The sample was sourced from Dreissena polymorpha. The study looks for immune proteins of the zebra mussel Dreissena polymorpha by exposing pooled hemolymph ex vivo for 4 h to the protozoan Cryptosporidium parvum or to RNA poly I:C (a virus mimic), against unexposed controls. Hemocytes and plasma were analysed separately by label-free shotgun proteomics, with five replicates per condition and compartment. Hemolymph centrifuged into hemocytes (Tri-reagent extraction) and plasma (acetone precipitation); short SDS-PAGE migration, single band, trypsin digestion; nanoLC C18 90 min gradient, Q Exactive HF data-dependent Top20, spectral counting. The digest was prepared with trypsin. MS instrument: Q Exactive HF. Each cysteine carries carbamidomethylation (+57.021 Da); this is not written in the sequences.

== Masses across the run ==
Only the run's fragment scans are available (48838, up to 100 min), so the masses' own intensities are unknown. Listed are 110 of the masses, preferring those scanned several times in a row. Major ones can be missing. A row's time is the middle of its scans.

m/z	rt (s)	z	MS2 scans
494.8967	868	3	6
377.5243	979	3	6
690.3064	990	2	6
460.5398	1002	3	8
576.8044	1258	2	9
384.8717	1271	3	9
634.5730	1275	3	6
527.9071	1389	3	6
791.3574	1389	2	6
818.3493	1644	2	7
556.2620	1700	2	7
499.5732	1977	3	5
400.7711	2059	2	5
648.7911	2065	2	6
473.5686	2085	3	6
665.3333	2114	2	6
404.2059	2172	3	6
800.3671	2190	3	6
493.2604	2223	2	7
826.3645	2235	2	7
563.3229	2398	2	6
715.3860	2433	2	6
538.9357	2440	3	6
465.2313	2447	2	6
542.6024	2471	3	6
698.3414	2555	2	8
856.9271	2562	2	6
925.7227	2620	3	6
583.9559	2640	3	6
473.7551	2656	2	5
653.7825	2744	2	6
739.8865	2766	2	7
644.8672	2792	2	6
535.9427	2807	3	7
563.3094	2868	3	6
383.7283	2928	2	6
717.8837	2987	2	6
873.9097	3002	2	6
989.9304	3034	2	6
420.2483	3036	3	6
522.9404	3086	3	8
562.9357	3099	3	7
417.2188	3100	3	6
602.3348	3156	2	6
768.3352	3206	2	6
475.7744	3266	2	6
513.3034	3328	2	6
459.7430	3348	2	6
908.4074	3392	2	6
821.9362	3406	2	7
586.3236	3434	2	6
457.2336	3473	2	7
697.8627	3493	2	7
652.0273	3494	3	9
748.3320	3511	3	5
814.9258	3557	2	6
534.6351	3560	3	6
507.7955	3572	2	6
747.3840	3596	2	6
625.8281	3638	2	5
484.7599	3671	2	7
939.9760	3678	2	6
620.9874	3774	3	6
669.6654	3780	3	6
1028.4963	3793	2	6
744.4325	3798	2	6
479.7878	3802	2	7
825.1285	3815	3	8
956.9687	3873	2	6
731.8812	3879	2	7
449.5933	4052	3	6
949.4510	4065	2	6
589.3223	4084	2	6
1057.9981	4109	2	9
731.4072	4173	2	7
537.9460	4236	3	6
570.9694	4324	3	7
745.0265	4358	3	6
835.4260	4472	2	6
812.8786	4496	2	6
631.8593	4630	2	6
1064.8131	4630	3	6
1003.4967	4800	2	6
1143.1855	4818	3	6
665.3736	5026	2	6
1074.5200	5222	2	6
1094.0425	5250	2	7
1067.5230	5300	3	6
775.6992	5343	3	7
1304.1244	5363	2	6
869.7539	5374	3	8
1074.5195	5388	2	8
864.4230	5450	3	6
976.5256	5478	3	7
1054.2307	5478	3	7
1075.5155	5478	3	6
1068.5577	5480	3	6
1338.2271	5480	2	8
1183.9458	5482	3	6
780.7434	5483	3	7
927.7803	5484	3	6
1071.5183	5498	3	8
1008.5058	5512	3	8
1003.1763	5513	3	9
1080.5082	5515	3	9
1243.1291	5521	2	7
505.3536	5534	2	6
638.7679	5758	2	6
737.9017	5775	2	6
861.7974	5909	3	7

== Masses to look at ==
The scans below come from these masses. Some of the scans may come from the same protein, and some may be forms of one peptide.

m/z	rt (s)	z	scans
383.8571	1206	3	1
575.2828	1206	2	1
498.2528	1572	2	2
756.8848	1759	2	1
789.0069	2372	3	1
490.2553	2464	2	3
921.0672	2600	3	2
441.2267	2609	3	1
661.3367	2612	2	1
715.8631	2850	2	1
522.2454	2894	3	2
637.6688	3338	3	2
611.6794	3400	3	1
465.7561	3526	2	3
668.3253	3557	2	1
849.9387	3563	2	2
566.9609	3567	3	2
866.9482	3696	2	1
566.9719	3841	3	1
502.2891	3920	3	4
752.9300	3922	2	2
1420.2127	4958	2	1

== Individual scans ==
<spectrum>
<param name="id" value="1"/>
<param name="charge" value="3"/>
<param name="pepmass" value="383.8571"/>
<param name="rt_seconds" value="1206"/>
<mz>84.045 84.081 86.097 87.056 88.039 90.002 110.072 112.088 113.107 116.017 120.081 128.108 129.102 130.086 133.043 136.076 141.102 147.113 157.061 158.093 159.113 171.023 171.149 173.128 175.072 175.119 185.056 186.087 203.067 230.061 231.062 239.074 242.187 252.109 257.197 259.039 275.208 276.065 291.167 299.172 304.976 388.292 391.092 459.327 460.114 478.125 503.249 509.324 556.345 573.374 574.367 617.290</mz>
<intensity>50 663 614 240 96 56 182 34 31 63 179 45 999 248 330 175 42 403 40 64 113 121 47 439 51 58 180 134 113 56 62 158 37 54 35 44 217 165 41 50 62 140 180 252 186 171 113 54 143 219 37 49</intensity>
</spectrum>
Suggested sequence: CDDSVNALKK (high, 99%)
Matched peaks:
m/z 147.11: y1
m/z 275.21: y2
m/z 388.29: y3
m/z 459.33: y4
m/z 573.37: y5
m/z 276.07: b2
m/z 391.09: b3
m/z 478.13: b4
m/z 129.10: y1-18
m/z 130.09: y1-17
m/z 257.20: y2-18
m/z 556.35: y5-17
m/z 460.11: b4-18
m/z 133.04: a1
m/z 299.17: int. NAL
m/z 84.08: immonium K-17
m/z 86.10: immonium L/I
m/z 87.06: immonium N
m/z 88.04: immonium D

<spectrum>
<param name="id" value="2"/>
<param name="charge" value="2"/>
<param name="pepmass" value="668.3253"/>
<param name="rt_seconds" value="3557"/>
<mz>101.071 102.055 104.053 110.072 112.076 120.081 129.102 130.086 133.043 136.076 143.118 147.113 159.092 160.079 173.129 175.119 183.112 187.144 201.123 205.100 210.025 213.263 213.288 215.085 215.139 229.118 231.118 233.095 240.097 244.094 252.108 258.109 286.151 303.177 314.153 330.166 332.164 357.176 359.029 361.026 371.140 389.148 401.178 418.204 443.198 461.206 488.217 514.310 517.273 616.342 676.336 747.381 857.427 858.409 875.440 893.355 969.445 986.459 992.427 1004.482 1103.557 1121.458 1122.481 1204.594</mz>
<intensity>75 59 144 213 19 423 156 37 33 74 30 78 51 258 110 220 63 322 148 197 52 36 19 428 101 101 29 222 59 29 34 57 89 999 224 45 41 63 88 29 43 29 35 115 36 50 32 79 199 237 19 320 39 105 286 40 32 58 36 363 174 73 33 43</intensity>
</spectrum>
Suggested sequence: MTVEQMVVDQR (high, 99%)
Matched peaks:
m/z 175.12: y1
m/z 303.18: y2
m/z 418.20: y3
m/z 517.27: y4
m/z 616.34: y5
m/z 747.38: y6
m/z 875.44: y7
m/z 1004.48: y8
m/z 1103.56: y9
m/z 1204.59: y10
m/z 233.10: b2
m/z 332.16: b3
m/z 461.21: b4
m/z 286.15: y2-17
m/z 401.18: y3-17
m/z 857.43: y7-18
m/z 858.41: y7-17
m/z 215.09: b2-18
m/z 314.15: b3-18
m/z 443.20: b4-18
m/z 205.10: a2
m/z 173.13: int. TV-28
m/z 183.11: int. TV-18
m/z 201.12: int. TV
m/z 229.12: int. VE
m/z 231.12: int. MV
m/z 240.10: int. EQ-18
m/z 244.09: int. DQ
m/z 258.11: int. EQ
m/z 330.17: int. TVE
m/z 357.18: int. VEQ
m/z 371.14: int. EQM-18
m/z 389.15: int. EQM
m/z 488.22: int. VEQM
m/z 101.07: immonium Q
m/z 102.06: immonium E
m/z 104.05: immonium M

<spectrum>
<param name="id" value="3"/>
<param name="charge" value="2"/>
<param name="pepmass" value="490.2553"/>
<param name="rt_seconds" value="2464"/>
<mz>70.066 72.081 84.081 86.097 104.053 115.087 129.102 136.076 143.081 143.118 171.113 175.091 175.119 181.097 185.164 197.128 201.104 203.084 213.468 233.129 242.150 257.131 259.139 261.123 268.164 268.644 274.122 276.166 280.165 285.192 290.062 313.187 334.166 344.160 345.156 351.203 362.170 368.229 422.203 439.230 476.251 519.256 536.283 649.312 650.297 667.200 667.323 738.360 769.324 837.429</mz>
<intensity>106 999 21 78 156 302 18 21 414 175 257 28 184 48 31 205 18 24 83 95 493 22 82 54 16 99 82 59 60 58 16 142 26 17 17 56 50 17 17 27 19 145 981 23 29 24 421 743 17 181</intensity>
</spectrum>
Suggested sequence: AAVAMPYTR (high, 99%)
Matched peaks:
m/z 175.12: y1
m/z 276.17: y2
m/z 439.23: y3
m/z 536.28: y4
m/z 268.64: y4^2+
m/z 667.32: y5
m/z 334.17: y5^2+
m/z 738.36: y6
m/z 837.43: y7
m/z 143.08: b2
m/z 242.15: b3
m/z 313.19: b4
m/z 259.14: y2-17
m/z 422.20: y3-17
m/z 519.26: y4-17
m/z 649.31: y5-18
m/z 650.30: y5-17
m/z 115.09: a2
m/z 285.19: a4
m/z 143.12: int. AV-28
m/z 171.11: int. AV
m/z 175.09: int. AM-28
m/z 203.08: int. AM
m/z 233.13: int. PY-28
m/z 261.12: int. PY
m/z 344.16: int. PYT-18
m/z 362.17: int. PYT
m/z 70.07: immonium P
m/z 72.08: immonium V
m/z 104.05: immonium M
m/z 136.08: immonium Y

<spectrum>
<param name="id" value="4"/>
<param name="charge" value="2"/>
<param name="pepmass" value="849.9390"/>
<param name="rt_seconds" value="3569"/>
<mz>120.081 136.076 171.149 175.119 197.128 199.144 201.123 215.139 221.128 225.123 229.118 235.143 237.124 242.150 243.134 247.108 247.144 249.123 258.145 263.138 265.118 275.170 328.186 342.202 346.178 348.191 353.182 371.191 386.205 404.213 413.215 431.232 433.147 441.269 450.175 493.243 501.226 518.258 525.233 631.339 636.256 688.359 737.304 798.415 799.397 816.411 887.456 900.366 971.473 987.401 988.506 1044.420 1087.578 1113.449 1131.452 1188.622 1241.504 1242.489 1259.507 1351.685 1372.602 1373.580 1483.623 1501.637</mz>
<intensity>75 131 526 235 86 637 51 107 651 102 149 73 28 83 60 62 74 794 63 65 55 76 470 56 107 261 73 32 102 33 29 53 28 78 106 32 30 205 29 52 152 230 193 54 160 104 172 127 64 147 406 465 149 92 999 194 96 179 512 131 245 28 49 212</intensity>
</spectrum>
Suggested sequence: TFVYTVTAQGINEQK (high, 99%)
Matched peaks:
m/z 275.17: y2
m/z 404.21: y3
m/z 518.26: y4
m/z 631.34: y5
m/z 688.36: y6
m/z 816.41: y7
m/z 887.46: y8
m/z 988.51: y9
m/z 1087.58: y10
m/z 1188.62: y11
m/z 1351.69: y12
m/z 249.12: b2
m/z 348.19: b3
m/z 258.15: y2-17
m/z 386.21: y3-18
m/z 501.23: y4-17
m/z 798.42: y7-18
m/z 799.40: y7-17
m/z 971.47: y9-17
m/z 493.24: b4-18
m/z 221.13: a2
m/z 413.22: int. QGIN
m/z 120.08: immonium F
m/z 136.08: immonium Y

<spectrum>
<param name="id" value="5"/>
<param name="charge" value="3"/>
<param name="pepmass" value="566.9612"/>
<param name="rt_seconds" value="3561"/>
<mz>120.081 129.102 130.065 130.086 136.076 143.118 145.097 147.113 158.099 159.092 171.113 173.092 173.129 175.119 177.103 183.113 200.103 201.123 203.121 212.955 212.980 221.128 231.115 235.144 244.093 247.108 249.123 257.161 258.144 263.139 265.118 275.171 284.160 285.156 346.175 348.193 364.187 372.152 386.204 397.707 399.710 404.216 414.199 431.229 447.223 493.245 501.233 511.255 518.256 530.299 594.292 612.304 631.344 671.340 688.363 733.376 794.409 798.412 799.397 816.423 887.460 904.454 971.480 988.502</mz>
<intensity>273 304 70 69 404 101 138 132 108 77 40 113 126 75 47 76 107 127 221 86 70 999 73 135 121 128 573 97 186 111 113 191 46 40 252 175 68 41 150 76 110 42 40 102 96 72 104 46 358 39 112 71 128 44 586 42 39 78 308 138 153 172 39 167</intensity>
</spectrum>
Same neutral mass as scan 4, at another charge and at about the same time. Recurring here: scan 4's y2, y3, y4, y5, y6, y7, y8 and y9.
Suggested sequence: TFVYTVTAQGINEQK (high, 99%)
Matched peaks:
m/z 147.11: y1
m/z 275.17: y2
m/z 404.22: y3
m/z 518.26: y4
m/z 631.34: y5
m/z 688.36: y6
m/z 816.42: y7
m/z 887.46: y8
m/z 988.50: y9
m/z 249.12: b2
m/z 348.19: b3
m/z 511.26: b4
m/z 612.30: b5
m/z 129.10: y1-18
m/z 130.09: y1-17
m/z 257.16: y2-18
m/z 258.14: y2-17
m/z 386.20: y3-18
m/z 501.23: y4-17
m/z 671.34: y6-17
m/z 798.41: y7-18
m/z 799.40: y7-17
m/z 399.71: y7-18^2+
m/z 971.48: y9-17
m/z 231.12: b2-18
m/z 493.25: b4-18
m/z 594.29: b5-18
m/z 794.41: b7-18
m/z 221.13: a2
m/z 143.12: int. GI-28
m/z 145.10: int. TA-28
m/z 171.11: int. GI
m/z 173.09: int. TA
m/z 173.13: int. TV-28
m/z 183.11: int. TV-18
m/z 200.10: int. AQ
m/z 201.12: int. TV
m/z 235.14: int. VY-28
m/z 244.09: int. NE
m/z 247.11: int. YT-18
m/z 263.14: int. VY
m/z 265.12: int. YT
m/z 285.16: int. GIN
m/z 346.18: int. VYT-18
m/z 364.19: int. VYT
m/z 372.15: int. NEQ
m/z 414.20: int. GINE
m/z 120.08: immonium F
m/z 136.08: immonium Y

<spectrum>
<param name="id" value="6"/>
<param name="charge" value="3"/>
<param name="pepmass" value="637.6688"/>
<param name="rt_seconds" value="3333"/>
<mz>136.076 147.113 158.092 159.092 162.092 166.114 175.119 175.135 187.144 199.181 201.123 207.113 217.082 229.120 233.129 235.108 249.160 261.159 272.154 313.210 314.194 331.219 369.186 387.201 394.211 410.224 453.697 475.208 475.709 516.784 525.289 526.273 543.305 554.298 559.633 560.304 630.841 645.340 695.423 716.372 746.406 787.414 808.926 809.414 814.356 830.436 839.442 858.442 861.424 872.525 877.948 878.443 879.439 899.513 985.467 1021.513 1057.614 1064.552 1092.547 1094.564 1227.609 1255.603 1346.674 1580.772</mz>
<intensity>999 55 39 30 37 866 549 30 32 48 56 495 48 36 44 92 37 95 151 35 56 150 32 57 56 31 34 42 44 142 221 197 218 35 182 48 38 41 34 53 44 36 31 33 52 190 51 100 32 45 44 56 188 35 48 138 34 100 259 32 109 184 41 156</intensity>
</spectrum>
Suggested sequence: AYPYRIDAAAYIPDRR (high, 99%)
Matched peaks:
m/z 175.12: y1
m/z 331.22: y2
m/z 166.11: y2^2+
m/z 543.31: y4
m/z 272.15: y4^2+
m/z 410.22: y6^2+
m/z 516.78: y9^2+
m/z 630.84: y11^2+
m/z 559.63: y14^3+
m/z 235.11: b2
m/z 879.44: b7
m/z 1021.51: b9
m/z 1092.55: b10
m/z 1255.60: b11
m/z 1580.77: b14
m/z 158.09: y1-17
m/z 313.21: y2-18
m/z 314.19: y2-17
m/z 525.29: y4-18
m/z 526.27: y4-17
m/z 830.44: y14-17^2+
m/z 746.41: b6-18
m/z 861.42: b7-18
m/z 207.11: a2
m/z 1064.55: a10
m/z 1227.61: a11
m/z 201.12: int. ID-28
m/z 229.12: int. ID
m/z 369.19: int. PDR
m/z 645.34: int. PYRID
m/z 716.37: int. PYRIDA
m/z 136.08: immonium Y

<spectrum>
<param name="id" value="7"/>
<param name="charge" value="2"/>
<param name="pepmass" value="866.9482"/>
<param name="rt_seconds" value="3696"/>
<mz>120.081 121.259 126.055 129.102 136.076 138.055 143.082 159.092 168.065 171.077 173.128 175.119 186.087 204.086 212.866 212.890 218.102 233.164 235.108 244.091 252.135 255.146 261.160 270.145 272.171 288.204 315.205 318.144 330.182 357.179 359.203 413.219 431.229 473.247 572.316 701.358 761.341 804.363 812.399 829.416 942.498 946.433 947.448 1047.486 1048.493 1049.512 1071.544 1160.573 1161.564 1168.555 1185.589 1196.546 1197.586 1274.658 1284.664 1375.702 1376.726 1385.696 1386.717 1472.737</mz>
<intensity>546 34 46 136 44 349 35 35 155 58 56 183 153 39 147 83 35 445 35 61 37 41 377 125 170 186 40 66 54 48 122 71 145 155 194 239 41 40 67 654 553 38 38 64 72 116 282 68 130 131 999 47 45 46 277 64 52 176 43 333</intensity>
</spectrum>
Suggested sequence: LFSTVNEIQEVNSPR (high, 99%)
Matched peaks:
m/z 175.12: y1
m/z 272.17: y2
m/z 359.20: y3
m/z 473.25: y4
m/z 572.32: y5
m/z 701.36: y6
m/z 829.42: y7
m/z 942.50: y8
m/z 1071.54: y9
m/z 1185.59: y10
m/z 1284.66: y11
m/z 1385.70: y12
m/z 1472.74: y13
m/z 261.16: b2
m/z 255.15: y2-17
m/z 812.40: y7-17
m/z 1168.56: y10-17
m/z 330.18: b3-18
m/z 431.23: b4-18
m/z 233.16: a2
m/z 235.11: int. FS
m/z 244.09: int. NE
m/z 357.18: int. NEI
m/z 120.08: immonium F

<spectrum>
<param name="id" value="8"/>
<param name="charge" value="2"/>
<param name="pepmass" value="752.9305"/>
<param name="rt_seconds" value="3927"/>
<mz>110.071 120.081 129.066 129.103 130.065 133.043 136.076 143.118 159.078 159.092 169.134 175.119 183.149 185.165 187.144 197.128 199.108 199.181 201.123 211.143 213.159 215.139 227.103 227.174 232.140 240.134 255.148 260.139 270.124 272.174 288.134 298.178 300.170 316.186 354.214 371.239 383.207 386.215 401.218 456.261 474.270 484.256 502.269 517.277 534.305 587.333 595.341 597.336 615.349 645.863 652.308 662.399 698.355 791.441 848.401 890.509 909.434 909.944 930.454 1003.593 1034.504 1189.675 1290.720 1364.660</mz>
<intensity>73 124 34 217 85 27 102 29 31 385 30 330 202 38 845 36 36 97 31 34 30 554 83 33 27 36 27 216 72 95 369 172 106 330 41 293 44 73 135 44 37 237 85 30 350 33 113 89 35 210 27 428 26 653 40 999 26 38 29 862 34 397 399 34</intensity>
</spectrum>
Suggested sequence: TLTWLVEKYPVR (high, 99%)
Matched peaks:
m/z 175.12: y1
m/z 371.24: y3
m/z 534.31: y4
m/z 662.40: y5
m/z 791.44: y6
m/z 890.51: y7
m/z 1003.59: y8
m/z 1189.68: y9
m/z 595.34: y9^2+
m/z 1290.72: y10
m/z 645.86: y10^2+
m/z 215.14: b2
m/z 316.19: b3
m/z 502.27: b4
m/z 615.35: b5
m/z 354.21: y3-17
m/z 517.28: y4-17
m/z 197.13: b2-18
m/z 298.18: b3-18
m/z 484.26: b4-18
m/z 597.34: b5-18
m/z 187.14: a2
m/z 474.27: a4
m/z 185.17: int. LV-28
m/z 213.16: int. LV
m/z 260.14: int. TW-28
m/z 270.12: int. TW-18
m/z 272.17: int. WL-28
m/z 288.13: int. TW
m/z 300.17: int. WL
m/z 383.21: int. LTW-18
m/z 401.22: int. LTW
m/z 136.08: immonium Y
m/z 159.09: immonium W

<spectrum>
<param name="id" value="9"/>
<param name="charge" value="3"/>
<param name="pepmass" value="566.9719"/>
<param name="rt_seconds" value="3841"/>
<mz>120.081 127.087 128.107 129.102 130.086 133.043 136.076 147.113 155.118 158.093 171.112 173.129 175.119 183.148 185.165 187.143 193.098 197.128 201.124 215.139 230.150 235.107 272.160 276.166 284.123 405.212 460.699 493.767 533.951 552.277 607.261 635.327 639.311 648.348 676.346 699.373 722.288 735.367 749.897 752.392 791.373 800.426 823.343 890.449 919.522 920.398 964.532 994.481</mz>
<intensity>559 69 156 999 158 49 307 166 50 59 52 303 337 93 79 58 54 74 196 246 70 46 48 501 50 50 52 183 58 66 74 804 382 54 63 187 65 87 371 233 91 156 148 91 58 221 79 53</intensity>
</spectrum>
Suggested sequence: VTTKPADIVISFETR + a sodium ion in place of a proton (+21.982 Da) (site open) (fairly high, 90%)
Matched peaks:
m/z 175.12: y1
m/z 276.17: y2
m/z 405.21: y3
m/z 552.28: y4
m/z 639.31: y5
m/z 752.39: y6
m/z 635.33: y11^2+
m/z 699.37: y12^2+
m/z 749.90: y13^2+
m/z 800.43: y14^2+
m/z 533.95: y14^3+
m/z 201.12: b2
m/z 735.37: b7
m/z 158.09: y1-17
m/z 173.13: a2
m/z 230.15: int. TK
m/z 235.11: int. SF
m/z 120.08: immonium F

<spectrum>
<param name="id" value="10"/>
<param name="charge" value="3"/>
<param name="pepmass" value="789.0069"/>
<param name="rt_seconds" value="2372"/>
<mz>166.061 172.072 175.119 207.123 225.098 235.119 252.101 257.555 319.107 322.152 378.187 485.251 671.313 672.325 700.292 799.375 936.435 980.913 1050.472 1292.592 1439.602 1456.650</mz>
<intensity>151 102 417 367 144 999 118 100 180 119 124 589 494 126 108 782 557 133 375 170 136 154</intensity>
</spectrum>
Suggested sequence: GNPHSCAWYNQNHQADFYR (fairly high, 90%)
Matched peaks:
m/z 175.12: y1
m/z 485.25: y3
m/z 671.31: y5
m/z 799.38: y6
m/z 936.44: y7
m/z 1050.47: y8
m/z 1292.59: y10
m/z 172.07: b2
m/z 252.10: b3-17
m/z 207.12: int. PH-28
m/z 225.10: int. HS
m/z 235.12: int. PH
m/z 319.11: int. SCA
m/z 322.15: int. PHS

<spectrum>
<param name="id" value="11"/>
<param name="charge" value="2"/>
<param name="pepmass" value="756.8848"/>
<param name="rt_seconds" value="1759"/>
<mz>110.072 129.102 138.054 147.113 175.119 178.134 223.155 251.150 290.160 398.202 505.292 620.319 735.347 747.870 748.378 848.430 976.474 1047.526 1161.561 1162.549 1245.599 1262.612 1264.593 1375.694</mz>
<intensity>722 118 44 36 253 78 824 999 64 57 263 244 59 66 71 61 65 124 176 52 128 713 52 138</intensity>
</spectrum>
Suggested sequence: HLTNAQIDDAMKR (high, 99%)
Matched peaks:
m/z 175.12: y1
m/z 505.29: y4
m/z 620.32: y5
m/z 735.35: y6
m/z 848.43: y7
m/z 976.47: y8
m/z 1047.53: y9
m/z 1161.56: y10
m/z 1262.61: y11
m/z 1375.69: y12
m/z 251.15: b2
m/z 1245.60: y11-17
m/z 223.16: a2
m/z 747.87: p-18^2+
m/z 748.38: p-17^2+
m/z 110.07: immonium H

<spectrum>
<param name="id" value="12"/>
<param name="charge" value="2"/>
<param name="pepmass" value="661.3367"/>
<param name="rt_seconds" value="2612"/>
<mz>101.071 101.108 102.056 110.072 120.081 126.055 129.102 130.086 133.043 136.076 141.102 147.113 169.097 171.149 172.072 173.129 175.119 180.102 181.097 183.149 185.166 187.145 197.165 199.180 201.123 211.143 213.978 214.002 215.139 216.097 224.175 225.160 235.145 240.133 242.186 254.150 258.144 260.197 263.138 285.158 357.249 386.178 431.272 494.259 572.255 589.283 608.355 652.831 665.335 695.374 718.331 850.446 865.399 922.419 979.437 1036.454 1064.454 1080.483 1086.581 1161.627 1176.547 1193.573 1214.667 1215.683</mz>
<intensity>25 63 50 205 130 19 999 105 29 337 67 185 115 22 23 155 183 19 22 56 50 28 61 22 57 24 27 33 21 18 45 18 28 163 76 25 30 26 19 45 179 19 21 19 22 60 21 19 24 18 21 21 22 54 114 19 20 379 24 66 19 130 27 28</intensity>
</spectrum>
Suggested sequence: KLTGGFEWNNR (high, 99%)
Matched peaks:
m/z 175.12: y1
m/z 589.28: y4
m/z 718.33: y5
m/z 865.40: y6
m/z 922.42: y7
m/z 979.44: y8
m/z 1080.48: y9
m/z 1193.57: y10
m/z 242.19: b2
m/z 386.18: y3-17
m/z 572.26: y4-17
m/z 1176.55: y10-17
m/z 224.18: b2-18
m/z 225.16: b2-17
m/z 101.11: a1
m/z 652.83: p-17^2+
m/z 216.10: int. TGG
m/z 102.06: immonium E
m/z 120.08: immonium F

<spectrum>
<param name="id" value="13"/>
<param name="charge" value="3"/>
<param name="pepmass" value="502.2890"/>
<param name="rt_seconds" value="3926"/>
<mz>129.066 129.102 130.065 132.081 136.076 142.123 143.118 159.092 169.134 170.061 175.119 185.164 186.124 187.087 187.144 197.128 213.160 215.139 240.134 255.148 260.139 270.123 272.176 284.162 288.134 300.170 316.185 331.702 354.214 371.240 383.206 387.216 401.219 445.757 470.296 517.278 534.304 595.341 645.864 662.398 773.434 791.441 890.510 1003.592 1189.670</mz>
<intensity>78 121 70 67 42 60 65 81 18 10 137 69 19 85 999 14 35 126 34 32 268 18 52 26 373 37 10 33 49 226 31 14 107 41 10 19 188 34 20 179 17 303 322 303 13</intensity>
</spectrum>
Same neutral mass as scan 8, at another charge and at about the same time. Shared peaks include scan 8's y4, y5, y6, y7, y8, y9, y9^2+ and y10^2+.
Suggested sequence: TLTWLVEKYPVR (high, 99%)
Matched peaks:
m/z 175.12: y1
m/z 371.24: y3
m/z 186.12: y3^2+
m/z 534.30: y4
m/z 662.40: y5
m/z 331.70: y5^2+
m/z 791.44: y6
m/z 890.51: y7
m/z 445.76: y7^2+
m/z 1003.59: y8
m/z 1189.67: y9
m/z 595.34: y9^2+
m/z 645.86: y10^2+
m/z 215.14: b2
m/z 316.19: b3
m/z 354.21: y3-17
m/z 517.28: y4-17
m/z 773.43: y6-18
m/z 387.22: y6-18^2+
m/z 197.13: b2-18
m/z 187.14: a2
m/z 185.16: int. LV-28
m/z 213.16: int. LV
m/z 260.14: int. TW-28
m/z 270.12: int. TW-18
m/z 272.18: int. WL-28
m/z 288.13: int. TW
m/z 300.17: int. WL
m/z 383.21: int. LTW-18
m/z 401.22: int. LTW
m/z 470.30: int. LVEK
m/z 136.08: immonium Y
m/z 159.09: immonium W

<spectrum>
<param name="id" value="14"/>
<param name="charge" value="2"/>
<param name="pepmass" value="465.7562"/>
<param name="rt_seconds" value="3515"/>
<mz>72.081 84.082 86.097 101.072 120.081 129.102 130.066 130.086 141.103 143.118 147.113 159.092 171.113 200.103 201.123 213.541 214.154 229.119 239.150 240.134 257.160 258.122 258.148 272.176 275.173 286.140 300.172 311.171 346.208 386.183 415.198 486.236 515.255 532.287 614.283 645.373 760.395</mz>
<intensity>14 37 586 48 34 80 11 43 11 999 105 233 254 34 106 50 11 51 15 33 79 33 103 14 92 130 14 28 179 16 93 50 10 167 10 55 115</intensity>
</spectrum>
Suggested sequence: GLDIWAQK (high, 99%)
Matched peaks:
m/z 147.11: y1
m/z 275.17: y2
m/z 346.21: y3
m/z 532.29: y4
m/z 645.37: y5
m/z 760.40: y6
m/z 171.11: b2
m/z 286.14: b3
m/z 129.10: y1-18
m/z 130.09: y1-17
m/z 257.16: y2-18
m/z 143.12: a2
m/z 258.15: a3
m/z 200.10: int. AQ
m/z 201.12: int. LD-28
m/z 229.12: int. LD
m/z 258.12: int. WA
m/z 272.18: int. IW-28
m/z 300.17: int. IW
m/z 386.18: int. WAQ
m/z 415.20: int. DIW
m/z 486.24: int. DIWA
m/z 84.08: immonium K-17
m/z 86.10: immonium L/I
m/z 101.07: immonium Q
m/z 159.09: immonium W

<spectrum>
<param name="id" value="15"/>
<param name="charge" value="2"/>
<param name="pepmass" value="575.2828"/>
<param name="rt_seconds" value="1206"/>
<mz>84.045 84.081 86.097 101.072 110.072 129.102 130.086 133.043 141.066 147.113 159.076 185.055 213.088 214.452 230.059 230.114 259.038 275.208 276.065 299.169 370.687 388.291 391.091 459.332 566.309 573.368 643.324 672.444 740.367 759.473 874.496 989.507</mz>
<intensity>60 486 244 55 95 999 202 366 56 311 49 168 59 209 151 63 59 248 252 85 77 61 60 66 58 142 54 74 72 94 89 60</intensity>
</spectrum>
The same neutral mass as scan 1, in a different charge state and at about the same time. The peaks in common include that scan's b2, b3, y1, y2, y3, y4 and y5.
Suggested sequence: CDDSVNALKK (high, 99%)
Matched peaks:
m/z 147.11: y1
m/z 275.21: y2
m/z 388.29: y3
m/z 459.33: y4
m/z 573.37: y5
m/z 672.44: y6
m/z 759.47: y7
m/z 874.50: y8
m/z 276.07: b2
m/z 391.09: b3
m/z 129.10: y1-18
m/z 130.09: y1-17
m/z 133.04: a1
m/z 299.17: int. NAL
m/z 84.08: immonium K-17
m/z 86.10: immonium L/I

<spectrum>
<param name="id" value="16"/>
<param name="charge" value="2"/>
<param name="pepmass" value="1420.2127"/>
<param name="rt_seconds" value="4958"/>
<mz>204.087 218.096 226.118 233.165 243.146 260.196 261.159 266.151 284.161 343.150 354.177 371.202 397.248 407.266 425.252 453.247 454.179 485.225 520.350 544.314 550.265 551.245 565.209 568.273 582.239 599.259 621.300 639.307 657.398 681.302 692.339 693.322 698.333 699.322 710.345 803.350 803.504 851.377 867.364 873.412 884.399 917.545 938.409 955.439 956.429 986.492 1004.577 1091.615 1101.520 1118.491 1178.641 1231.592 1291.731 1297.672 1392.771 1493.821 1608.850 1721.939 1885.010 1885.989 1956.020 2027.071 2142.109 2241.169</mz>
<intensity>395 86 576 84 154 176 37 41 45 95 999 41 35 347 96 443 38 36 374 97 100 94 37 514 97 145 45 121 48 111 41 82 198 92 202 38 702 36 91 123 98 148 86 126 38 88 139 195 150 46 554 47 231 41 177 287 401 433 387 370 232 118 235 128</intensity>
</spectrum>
Suggested sequence: NMPQQVDAAYLDTTISSSNPSVIFIK (high, 99%)
Matched peaks:
m/z 260.20: y2
m/z 407.27: y3
m/z 520.35: y4
m/z 803.50: y7
m/z 917.55: y8
m/z 1004.58: y9
m/z 1091.62: y10
m/z 1178.64: y11
m/z 1291.73: y12
m/z 1392.77: y13
m/z 1493.82: y14
m/z 1608.85: y15
m/z 1721.94: y16
m/z 1885.01: y17
m/z 1956.02: y18
m/z 2027.07: y19
m/z 2142.11: y20
m/z 2241.17: y21
m/z 1297.67: y24^2+
m/z 343.15: b3
m/z 599.26: b5
m/z 698.33: b6
m/z 884.40: b8
m/z 955.44: b9
m/z 1118.49: b10
m/z 1231.59: b11
m/z 454.18: b4-17
m/z 582.24: b5-17
m/z 681.30: b6-17
m/z 867.36: b8-17
m/z 938.41: b9-17
m/z 218.10: a2
m/z 226.12: int. PQ
m/z 233.17: int. IF-28
m/z 261.16: int. IF
m/z 266.15: int. PSV-18
m/z 284.16: int. PSV
m/z 354.18: int. PQQ
m/z 397.25: int. PSVI
m/z 453.25: int. PQQV
m/z 544.31: int. PSVIF
m/z 568.27: int. PQQVD
m/z 639.31: int. PQQVDA
m/z 657.40: int. PSVIFI

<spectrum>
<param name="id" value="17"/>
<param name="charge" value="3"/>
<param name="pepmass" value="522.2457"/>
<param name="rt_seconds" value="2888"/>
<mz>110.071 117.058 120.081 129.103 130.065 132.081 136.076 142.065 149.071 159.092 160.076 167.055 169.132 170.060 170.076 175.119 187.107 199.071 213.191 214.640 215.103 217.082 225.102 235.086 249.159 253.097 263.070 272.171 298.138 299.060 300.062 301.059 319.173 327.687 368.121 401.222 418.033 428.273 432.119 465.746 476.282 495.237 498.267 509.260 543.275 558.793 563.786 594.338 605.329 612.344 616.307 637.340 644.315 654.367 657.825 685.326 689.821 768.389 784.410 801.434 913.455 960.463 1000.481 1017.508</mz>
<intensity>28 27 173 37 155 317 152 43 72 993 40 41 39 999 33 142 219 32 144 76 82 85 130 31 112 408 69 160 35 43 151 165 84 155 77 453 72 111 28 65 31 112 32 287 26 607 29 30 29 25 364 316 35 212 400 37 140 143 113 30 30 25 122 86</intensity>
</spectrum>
Suggested sequence: WM[+15.9949]DVSEFPERPR (high, 99%)
Matched peaks:
m/z 175.12: y1
m/z 272.17: y2
m/z 428.27: y3
m/z 214.64: y3^2+
m/z 654.37: y5
m/z 327.69: y5^2+
m/z 801.43: y6
m/z 401.22: y6^2+
m/z 465.75: y7^2+
m/z 1017.51: y8
m/z 509.26: y8^2+
m/z 558.79: y9^2+
m/z 616.31: y10^2+
m/z 689.82: y11^2+
m/z 637.34: y5-17
m/z 319.17: y5-17^2+
m/z 784.41: y6-17
m/z 913.46: y7-17
m/z 1000.48: y8-17
m/z 657.83: y11-64^2+
m/z 187.11: int. VS
m/z 199.07: int. SE-18
m/z 215.10: int. DV
m/z 217.08: int. SE
m/z 263.07: int. M[+15.9949]D
m/z 120.08: immonium F
m/z 159.09: immonium W

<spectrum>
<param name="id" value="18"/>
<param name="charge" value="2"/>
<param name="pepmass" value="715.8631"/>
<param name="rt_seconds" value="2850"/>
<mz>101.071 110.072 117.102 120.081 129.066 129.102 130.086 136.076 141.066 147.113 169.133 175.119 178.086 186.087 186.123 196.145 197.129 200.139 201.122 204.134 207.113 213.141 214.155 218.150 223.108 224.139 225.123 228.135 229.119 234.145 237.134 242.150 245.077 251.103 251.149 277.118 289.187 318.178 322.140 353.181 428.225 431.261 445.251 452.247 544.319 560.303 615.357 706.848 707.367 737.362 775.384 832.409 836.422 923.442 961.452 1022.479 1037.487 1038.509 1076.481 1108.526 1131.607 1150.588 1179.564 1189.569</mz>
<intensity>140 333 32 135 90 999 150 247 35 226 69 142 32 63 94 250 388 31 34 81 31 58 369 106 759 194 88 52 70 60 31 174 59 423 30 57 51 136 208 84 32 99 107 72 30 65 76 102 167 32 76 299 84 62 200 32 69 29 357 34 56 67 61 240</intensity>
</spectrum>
Suggested sequence: QLIDEGCAVNGVR (fairly high, 90%)
Matched peaks:
m/z 175.12: y1
m/z 445.25: y4
m/z 544.32: y5
m/z 615.36: y6
m/z 775.38: y7
m/z 832.41: y8
m/z 961.45: y9
m/z 1076.48: y10
m/z 1189.57: y11
m/z 242.15: b2
m/z 428.23: y4-17
m/z 224.14: b2-18
m/z 225.12: b2-17
m/z 452.25: b4-18
m/z 101.07: a1
m/z 214.16: a2
m/z 706.85: p-18^2+

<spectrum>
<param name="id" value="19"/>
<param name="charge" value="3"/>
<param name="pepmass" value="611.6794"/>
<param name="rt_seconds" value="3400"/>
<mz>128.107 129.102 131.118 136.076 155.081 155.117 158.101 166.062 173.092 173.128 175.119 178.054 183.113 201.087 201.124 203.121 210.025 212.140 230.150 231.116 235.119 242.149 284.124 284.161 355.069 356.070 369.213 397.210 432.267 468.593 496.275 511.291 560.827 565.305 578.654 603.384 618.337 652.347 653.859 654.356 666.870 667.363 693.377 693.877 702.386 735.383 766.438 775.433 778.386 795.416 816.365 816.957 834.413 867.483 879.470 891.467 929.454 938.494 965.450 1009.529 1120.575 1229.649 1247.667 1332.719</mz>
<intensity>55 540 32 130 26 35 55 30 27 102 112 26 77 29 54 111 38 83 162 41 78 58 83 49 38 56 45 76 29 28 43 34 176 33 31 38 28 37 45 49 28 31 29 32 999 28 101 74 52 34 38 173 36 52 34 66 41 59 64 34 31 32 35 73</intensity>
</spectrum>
Compared with scan 9, this peptide measures about 134.12 Da heavier. Recurring here: that scan's b2 and y1. Moved by the same mass, divided by the ion's charge: that scan's y11^2+ to 702.39 (y12^2+ here), y12^2+ to 766.44 (y13^2+ here), y13^2+ to 816.96 (y14^2+ here), y14^2+ to 867.48 (y15^2+ here), y14^3+ to 578.65 (y15^3+ here).
Suggested sequence: VTTKPADIVISFETRR (high, 99%)
Matched peaks:
m/z 175.12: y1
m/z 432.27: y3
m/z 795.42: y6
m/z 560.83: y9^2+
m/z 618.34: y10^2+
m/z 653.86: y11^2+
m/z 702.39: y12^2+
m/z 766.44: y13^2+
m/z 511.29: y13^3+
m/z 816.96: y14^2+
m/z 867.48: y15^2+
m/z 578.65: y15^3+
m/z 201.12: b2
m/z 778.39: y6-17
m/z 891.47: y7-17
m/z 693.38: y12-18^2+
m/z 693.88: y12-17^2+
m/z 183.11: b2-18
m/z 284.16: b3-18
m/z 173.13: a2
m/z 212.14: int. TK-18
m/z 230.15: int. TK
m/z 284.12: int. PAD
m/z 397.21: int. PADI
m/z 496.28: int. PADIV
m/z 654.36: y11^2+ isotope

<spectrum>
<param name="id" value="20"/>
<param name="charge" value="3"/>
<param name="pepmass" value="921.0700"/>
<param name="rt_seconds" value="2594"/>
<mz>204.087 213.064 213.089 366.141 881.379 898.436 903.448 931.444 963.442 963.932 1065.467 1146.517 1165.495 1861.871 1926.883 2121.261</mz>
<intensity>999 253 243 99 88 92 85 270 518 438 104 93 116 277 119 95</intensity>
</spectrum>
Suggested sequence: no confident match

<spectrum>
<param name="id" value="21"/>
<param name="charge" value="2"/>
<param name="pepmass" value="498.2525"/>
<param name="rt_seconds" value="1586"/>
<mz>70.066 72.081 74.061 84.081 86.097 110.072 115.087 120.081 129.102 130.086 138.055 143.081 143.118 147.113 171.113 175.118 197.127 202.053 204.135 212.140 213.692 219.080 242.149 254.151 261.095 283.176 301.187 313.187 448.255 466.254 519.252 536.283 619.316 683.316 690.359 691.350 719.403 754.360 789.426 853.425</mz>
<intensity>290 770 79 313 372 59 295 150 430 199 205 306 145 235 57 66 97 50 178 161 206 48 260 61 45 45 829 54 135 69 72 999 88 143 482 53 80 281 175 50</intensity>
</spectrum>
Compared with scan 3, this peptide measures about 15.99 Da heavier. The peaks in common include that scan's b2, b3, b4, y1 and y4. Moved by the same mass: that scan's y5 to 683.32, y6 to 754.36, y7 to 853.43.
Suggested sequence: AAVAM[+15.9949]PYTR (high, 99%)
Matched peaks:
m/z 175.12: y1
m/z 536.28: y4
m/z 683.32: y5
m/z 754.36: y6
m/z 853.43: y7
m/z 143.08: b2
m/z 242.15: b3
m/z 313.19: b4
m/z 519.25: y4-17
m/z 619.32: y5-64
m/z 690.36: y6-64
m/z 789.43: y7-64
m/z 115.09: a2
m/z 466.25: p-64^2+
m/z 143.12: int. AV-28
m/z 171.11: int. AV
m/z 219.08: int. AM[+15.9949]
m/z 70.07: immonium P
m/z 72.08: immonium V
m/z 74.06: immonium T

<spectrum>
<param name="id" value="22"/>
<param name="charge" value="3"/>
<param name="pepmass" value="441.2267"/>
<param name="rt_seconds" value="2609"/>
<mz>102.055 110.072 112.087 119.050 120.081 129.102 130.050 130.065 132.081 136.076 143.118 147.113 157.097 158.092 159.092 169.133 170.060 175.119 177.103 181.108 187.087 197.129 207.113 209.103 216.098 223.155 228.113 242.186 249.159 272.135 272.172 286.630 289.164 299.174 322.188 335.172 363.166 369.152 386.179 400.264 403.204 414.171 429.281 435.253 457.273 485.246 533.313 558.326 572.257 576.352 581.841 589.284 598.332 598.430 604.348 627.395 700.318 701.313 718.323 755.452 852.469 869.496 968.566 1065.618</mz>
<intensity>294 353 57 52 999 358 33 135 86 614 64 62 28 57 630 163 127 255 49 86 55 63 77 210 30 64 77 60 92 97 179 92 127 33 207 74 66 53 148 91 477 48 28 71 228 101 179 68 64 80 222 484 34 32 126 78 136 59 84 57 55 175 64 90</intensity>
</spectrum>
The same neutral mass as scan 12, in a different charge state and at about the same time. Recurring here: scan 12's b2, y1, y4 and y5.
Suggested sequence: KLTGGFEWNNR (high, 99%)
Matched peaks:
m/z 175.12: y1
m/z 289.16: y2
m/z 403.20: y3
m/z 589.28: y4
m/z 718.32: y5
m/z 242.19: b2
m/z 457.27: b5
m/z 604.35: b6
m/z 158.09: y1-17
m/z 272.14: y2-17
m/z 386.18: y3-17
m/z 572.26: y4-17
m/z 286.63: y4-17^2+
m/z 700.32: y5-18
m/z 429.28: a5
m/z 576.35: a6
m/z 216.10: int. TGG
m/z 363.17: int. TGGF
m/z 102.06: immonium E
m/z 112.09: immonium R-17
m/z 120.08: immonium F
m/z 159.09: immonium W

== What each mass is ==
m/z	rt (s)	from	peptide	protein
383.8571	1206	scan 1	CDDSVNALKK	a variant or close relative of Uncharacterized protein (A0A9D4C832)
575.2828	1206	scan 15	CDDSVNALKK	a variant or close relative of Uncharacterized protein (A0A9D4C832)
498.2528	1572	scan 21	AAVAM[+15.9949]PYTR	Peptidase metallopeptidase domain-containing protein (A0A9D4CDF6)
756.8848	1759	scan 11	HLTNAQIDDAMKR	Peptidase metallopeptidase domain-containing protein (A0A9D4CDF6)
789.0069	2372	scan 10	GNPHSCAWYNQNHQADFYR	Uncharacterized protein (A0A9D4F8B1)
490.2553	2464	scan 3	AAVAMPYTR	Peptidase metallopeptidase domain-containing protein (A0A9D4CDF6)
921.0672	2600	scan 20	unknown	-
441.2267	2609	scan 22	KLTGGFEWNNR	Uncharacterized protein (A0A9D4F8B1)
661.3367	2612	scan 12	KLTGGFEWNNR	Uncharacterized protein (A0A9D4F8B1)
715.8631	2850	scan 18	QLIDEGCAVNGVR	ZP domain-containing protein (A0A9D4IEJ2)
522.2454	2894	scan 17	WM[+15.9949]DVSEFPERPR	Peptidase metallopeptidase domain-containing protein (A0A9D4CDF6)
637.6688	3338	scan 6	AYPYRIDAAAYIPDRR	Peptidase metallopeptidase domain-containing protein (A0A9D4CDF6)
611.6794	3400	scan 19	VTTKPADIVISFETRR	Peptidase metallopeptidase domain-containing protein (A0A9D4CDF6)
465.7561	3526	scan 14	GLDIWAQK	Peptidase metallopeptidase domain-containing protein (A0A9D4CDF6)
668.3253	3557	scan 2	MTVEQMVVDQR	Uncharacterized protein (A0A9D4C832)
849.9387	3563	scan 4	TFVYTVTAQGINEQK	Peptidase metallopeptidase domain-containing protein (A0A9D4CDF6)
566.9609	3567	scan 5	TFVYTVTAQGINEQK	Peptidase metallopeptidase domain-containing protein (A0A9D4CDF6)
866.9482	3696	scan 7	LFSTVNEIQEVNSPR	a variant or close relative of Uncharacterized protein (A0A9D4C832)
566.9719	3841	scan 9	VTTKPADIVISFETR with a sodium ion in place of a proton (+21.982 Da) (unlocalised)	Peptidase metallopeptidase domain-containing protein (A0A9D4CDF6)
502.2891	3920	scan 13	TLTWLVEKYPVR	Peptidase metallopeptidase domain-containing protein (A0A9D4CDF6)
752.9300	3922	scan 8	TLTWLVEKYPVR	Peptidase metallopeptidase domain-containing protein (A0A9D4CDF6)
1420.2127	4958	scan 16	NMPQQVDAAYLDTTISSSNPSVIFIK	Peptidase metallopeptidase domain-containing protein (A0A9D4CDF6)

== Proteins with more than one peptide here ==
- Scans 1, 2, 7 and 15: 3 peptides of Uncharacterized protein (DPMN_061560, A0A9D4C832) or of its close relatives.
- Scans 3, 4, 5, 6, 8, 9, 11, 13, 14, 16, 17, 19 and 21: 10 peptides of Peptidase metallopeptidase domain-containing protein (DPMN_064345, A0A9D4CDF6). These scans cover residues 131-142, 145-165, 173-188, 340-354, 373-388, 418-438 and 475-500 of its 533 residues.
- Scans 10, 12 and 22: 2 peptides of Uncharacterized protein (DPMN_145280, A0A9D4F8B1). These scans cover residues 40-50 and 87-105 of its 137 residues.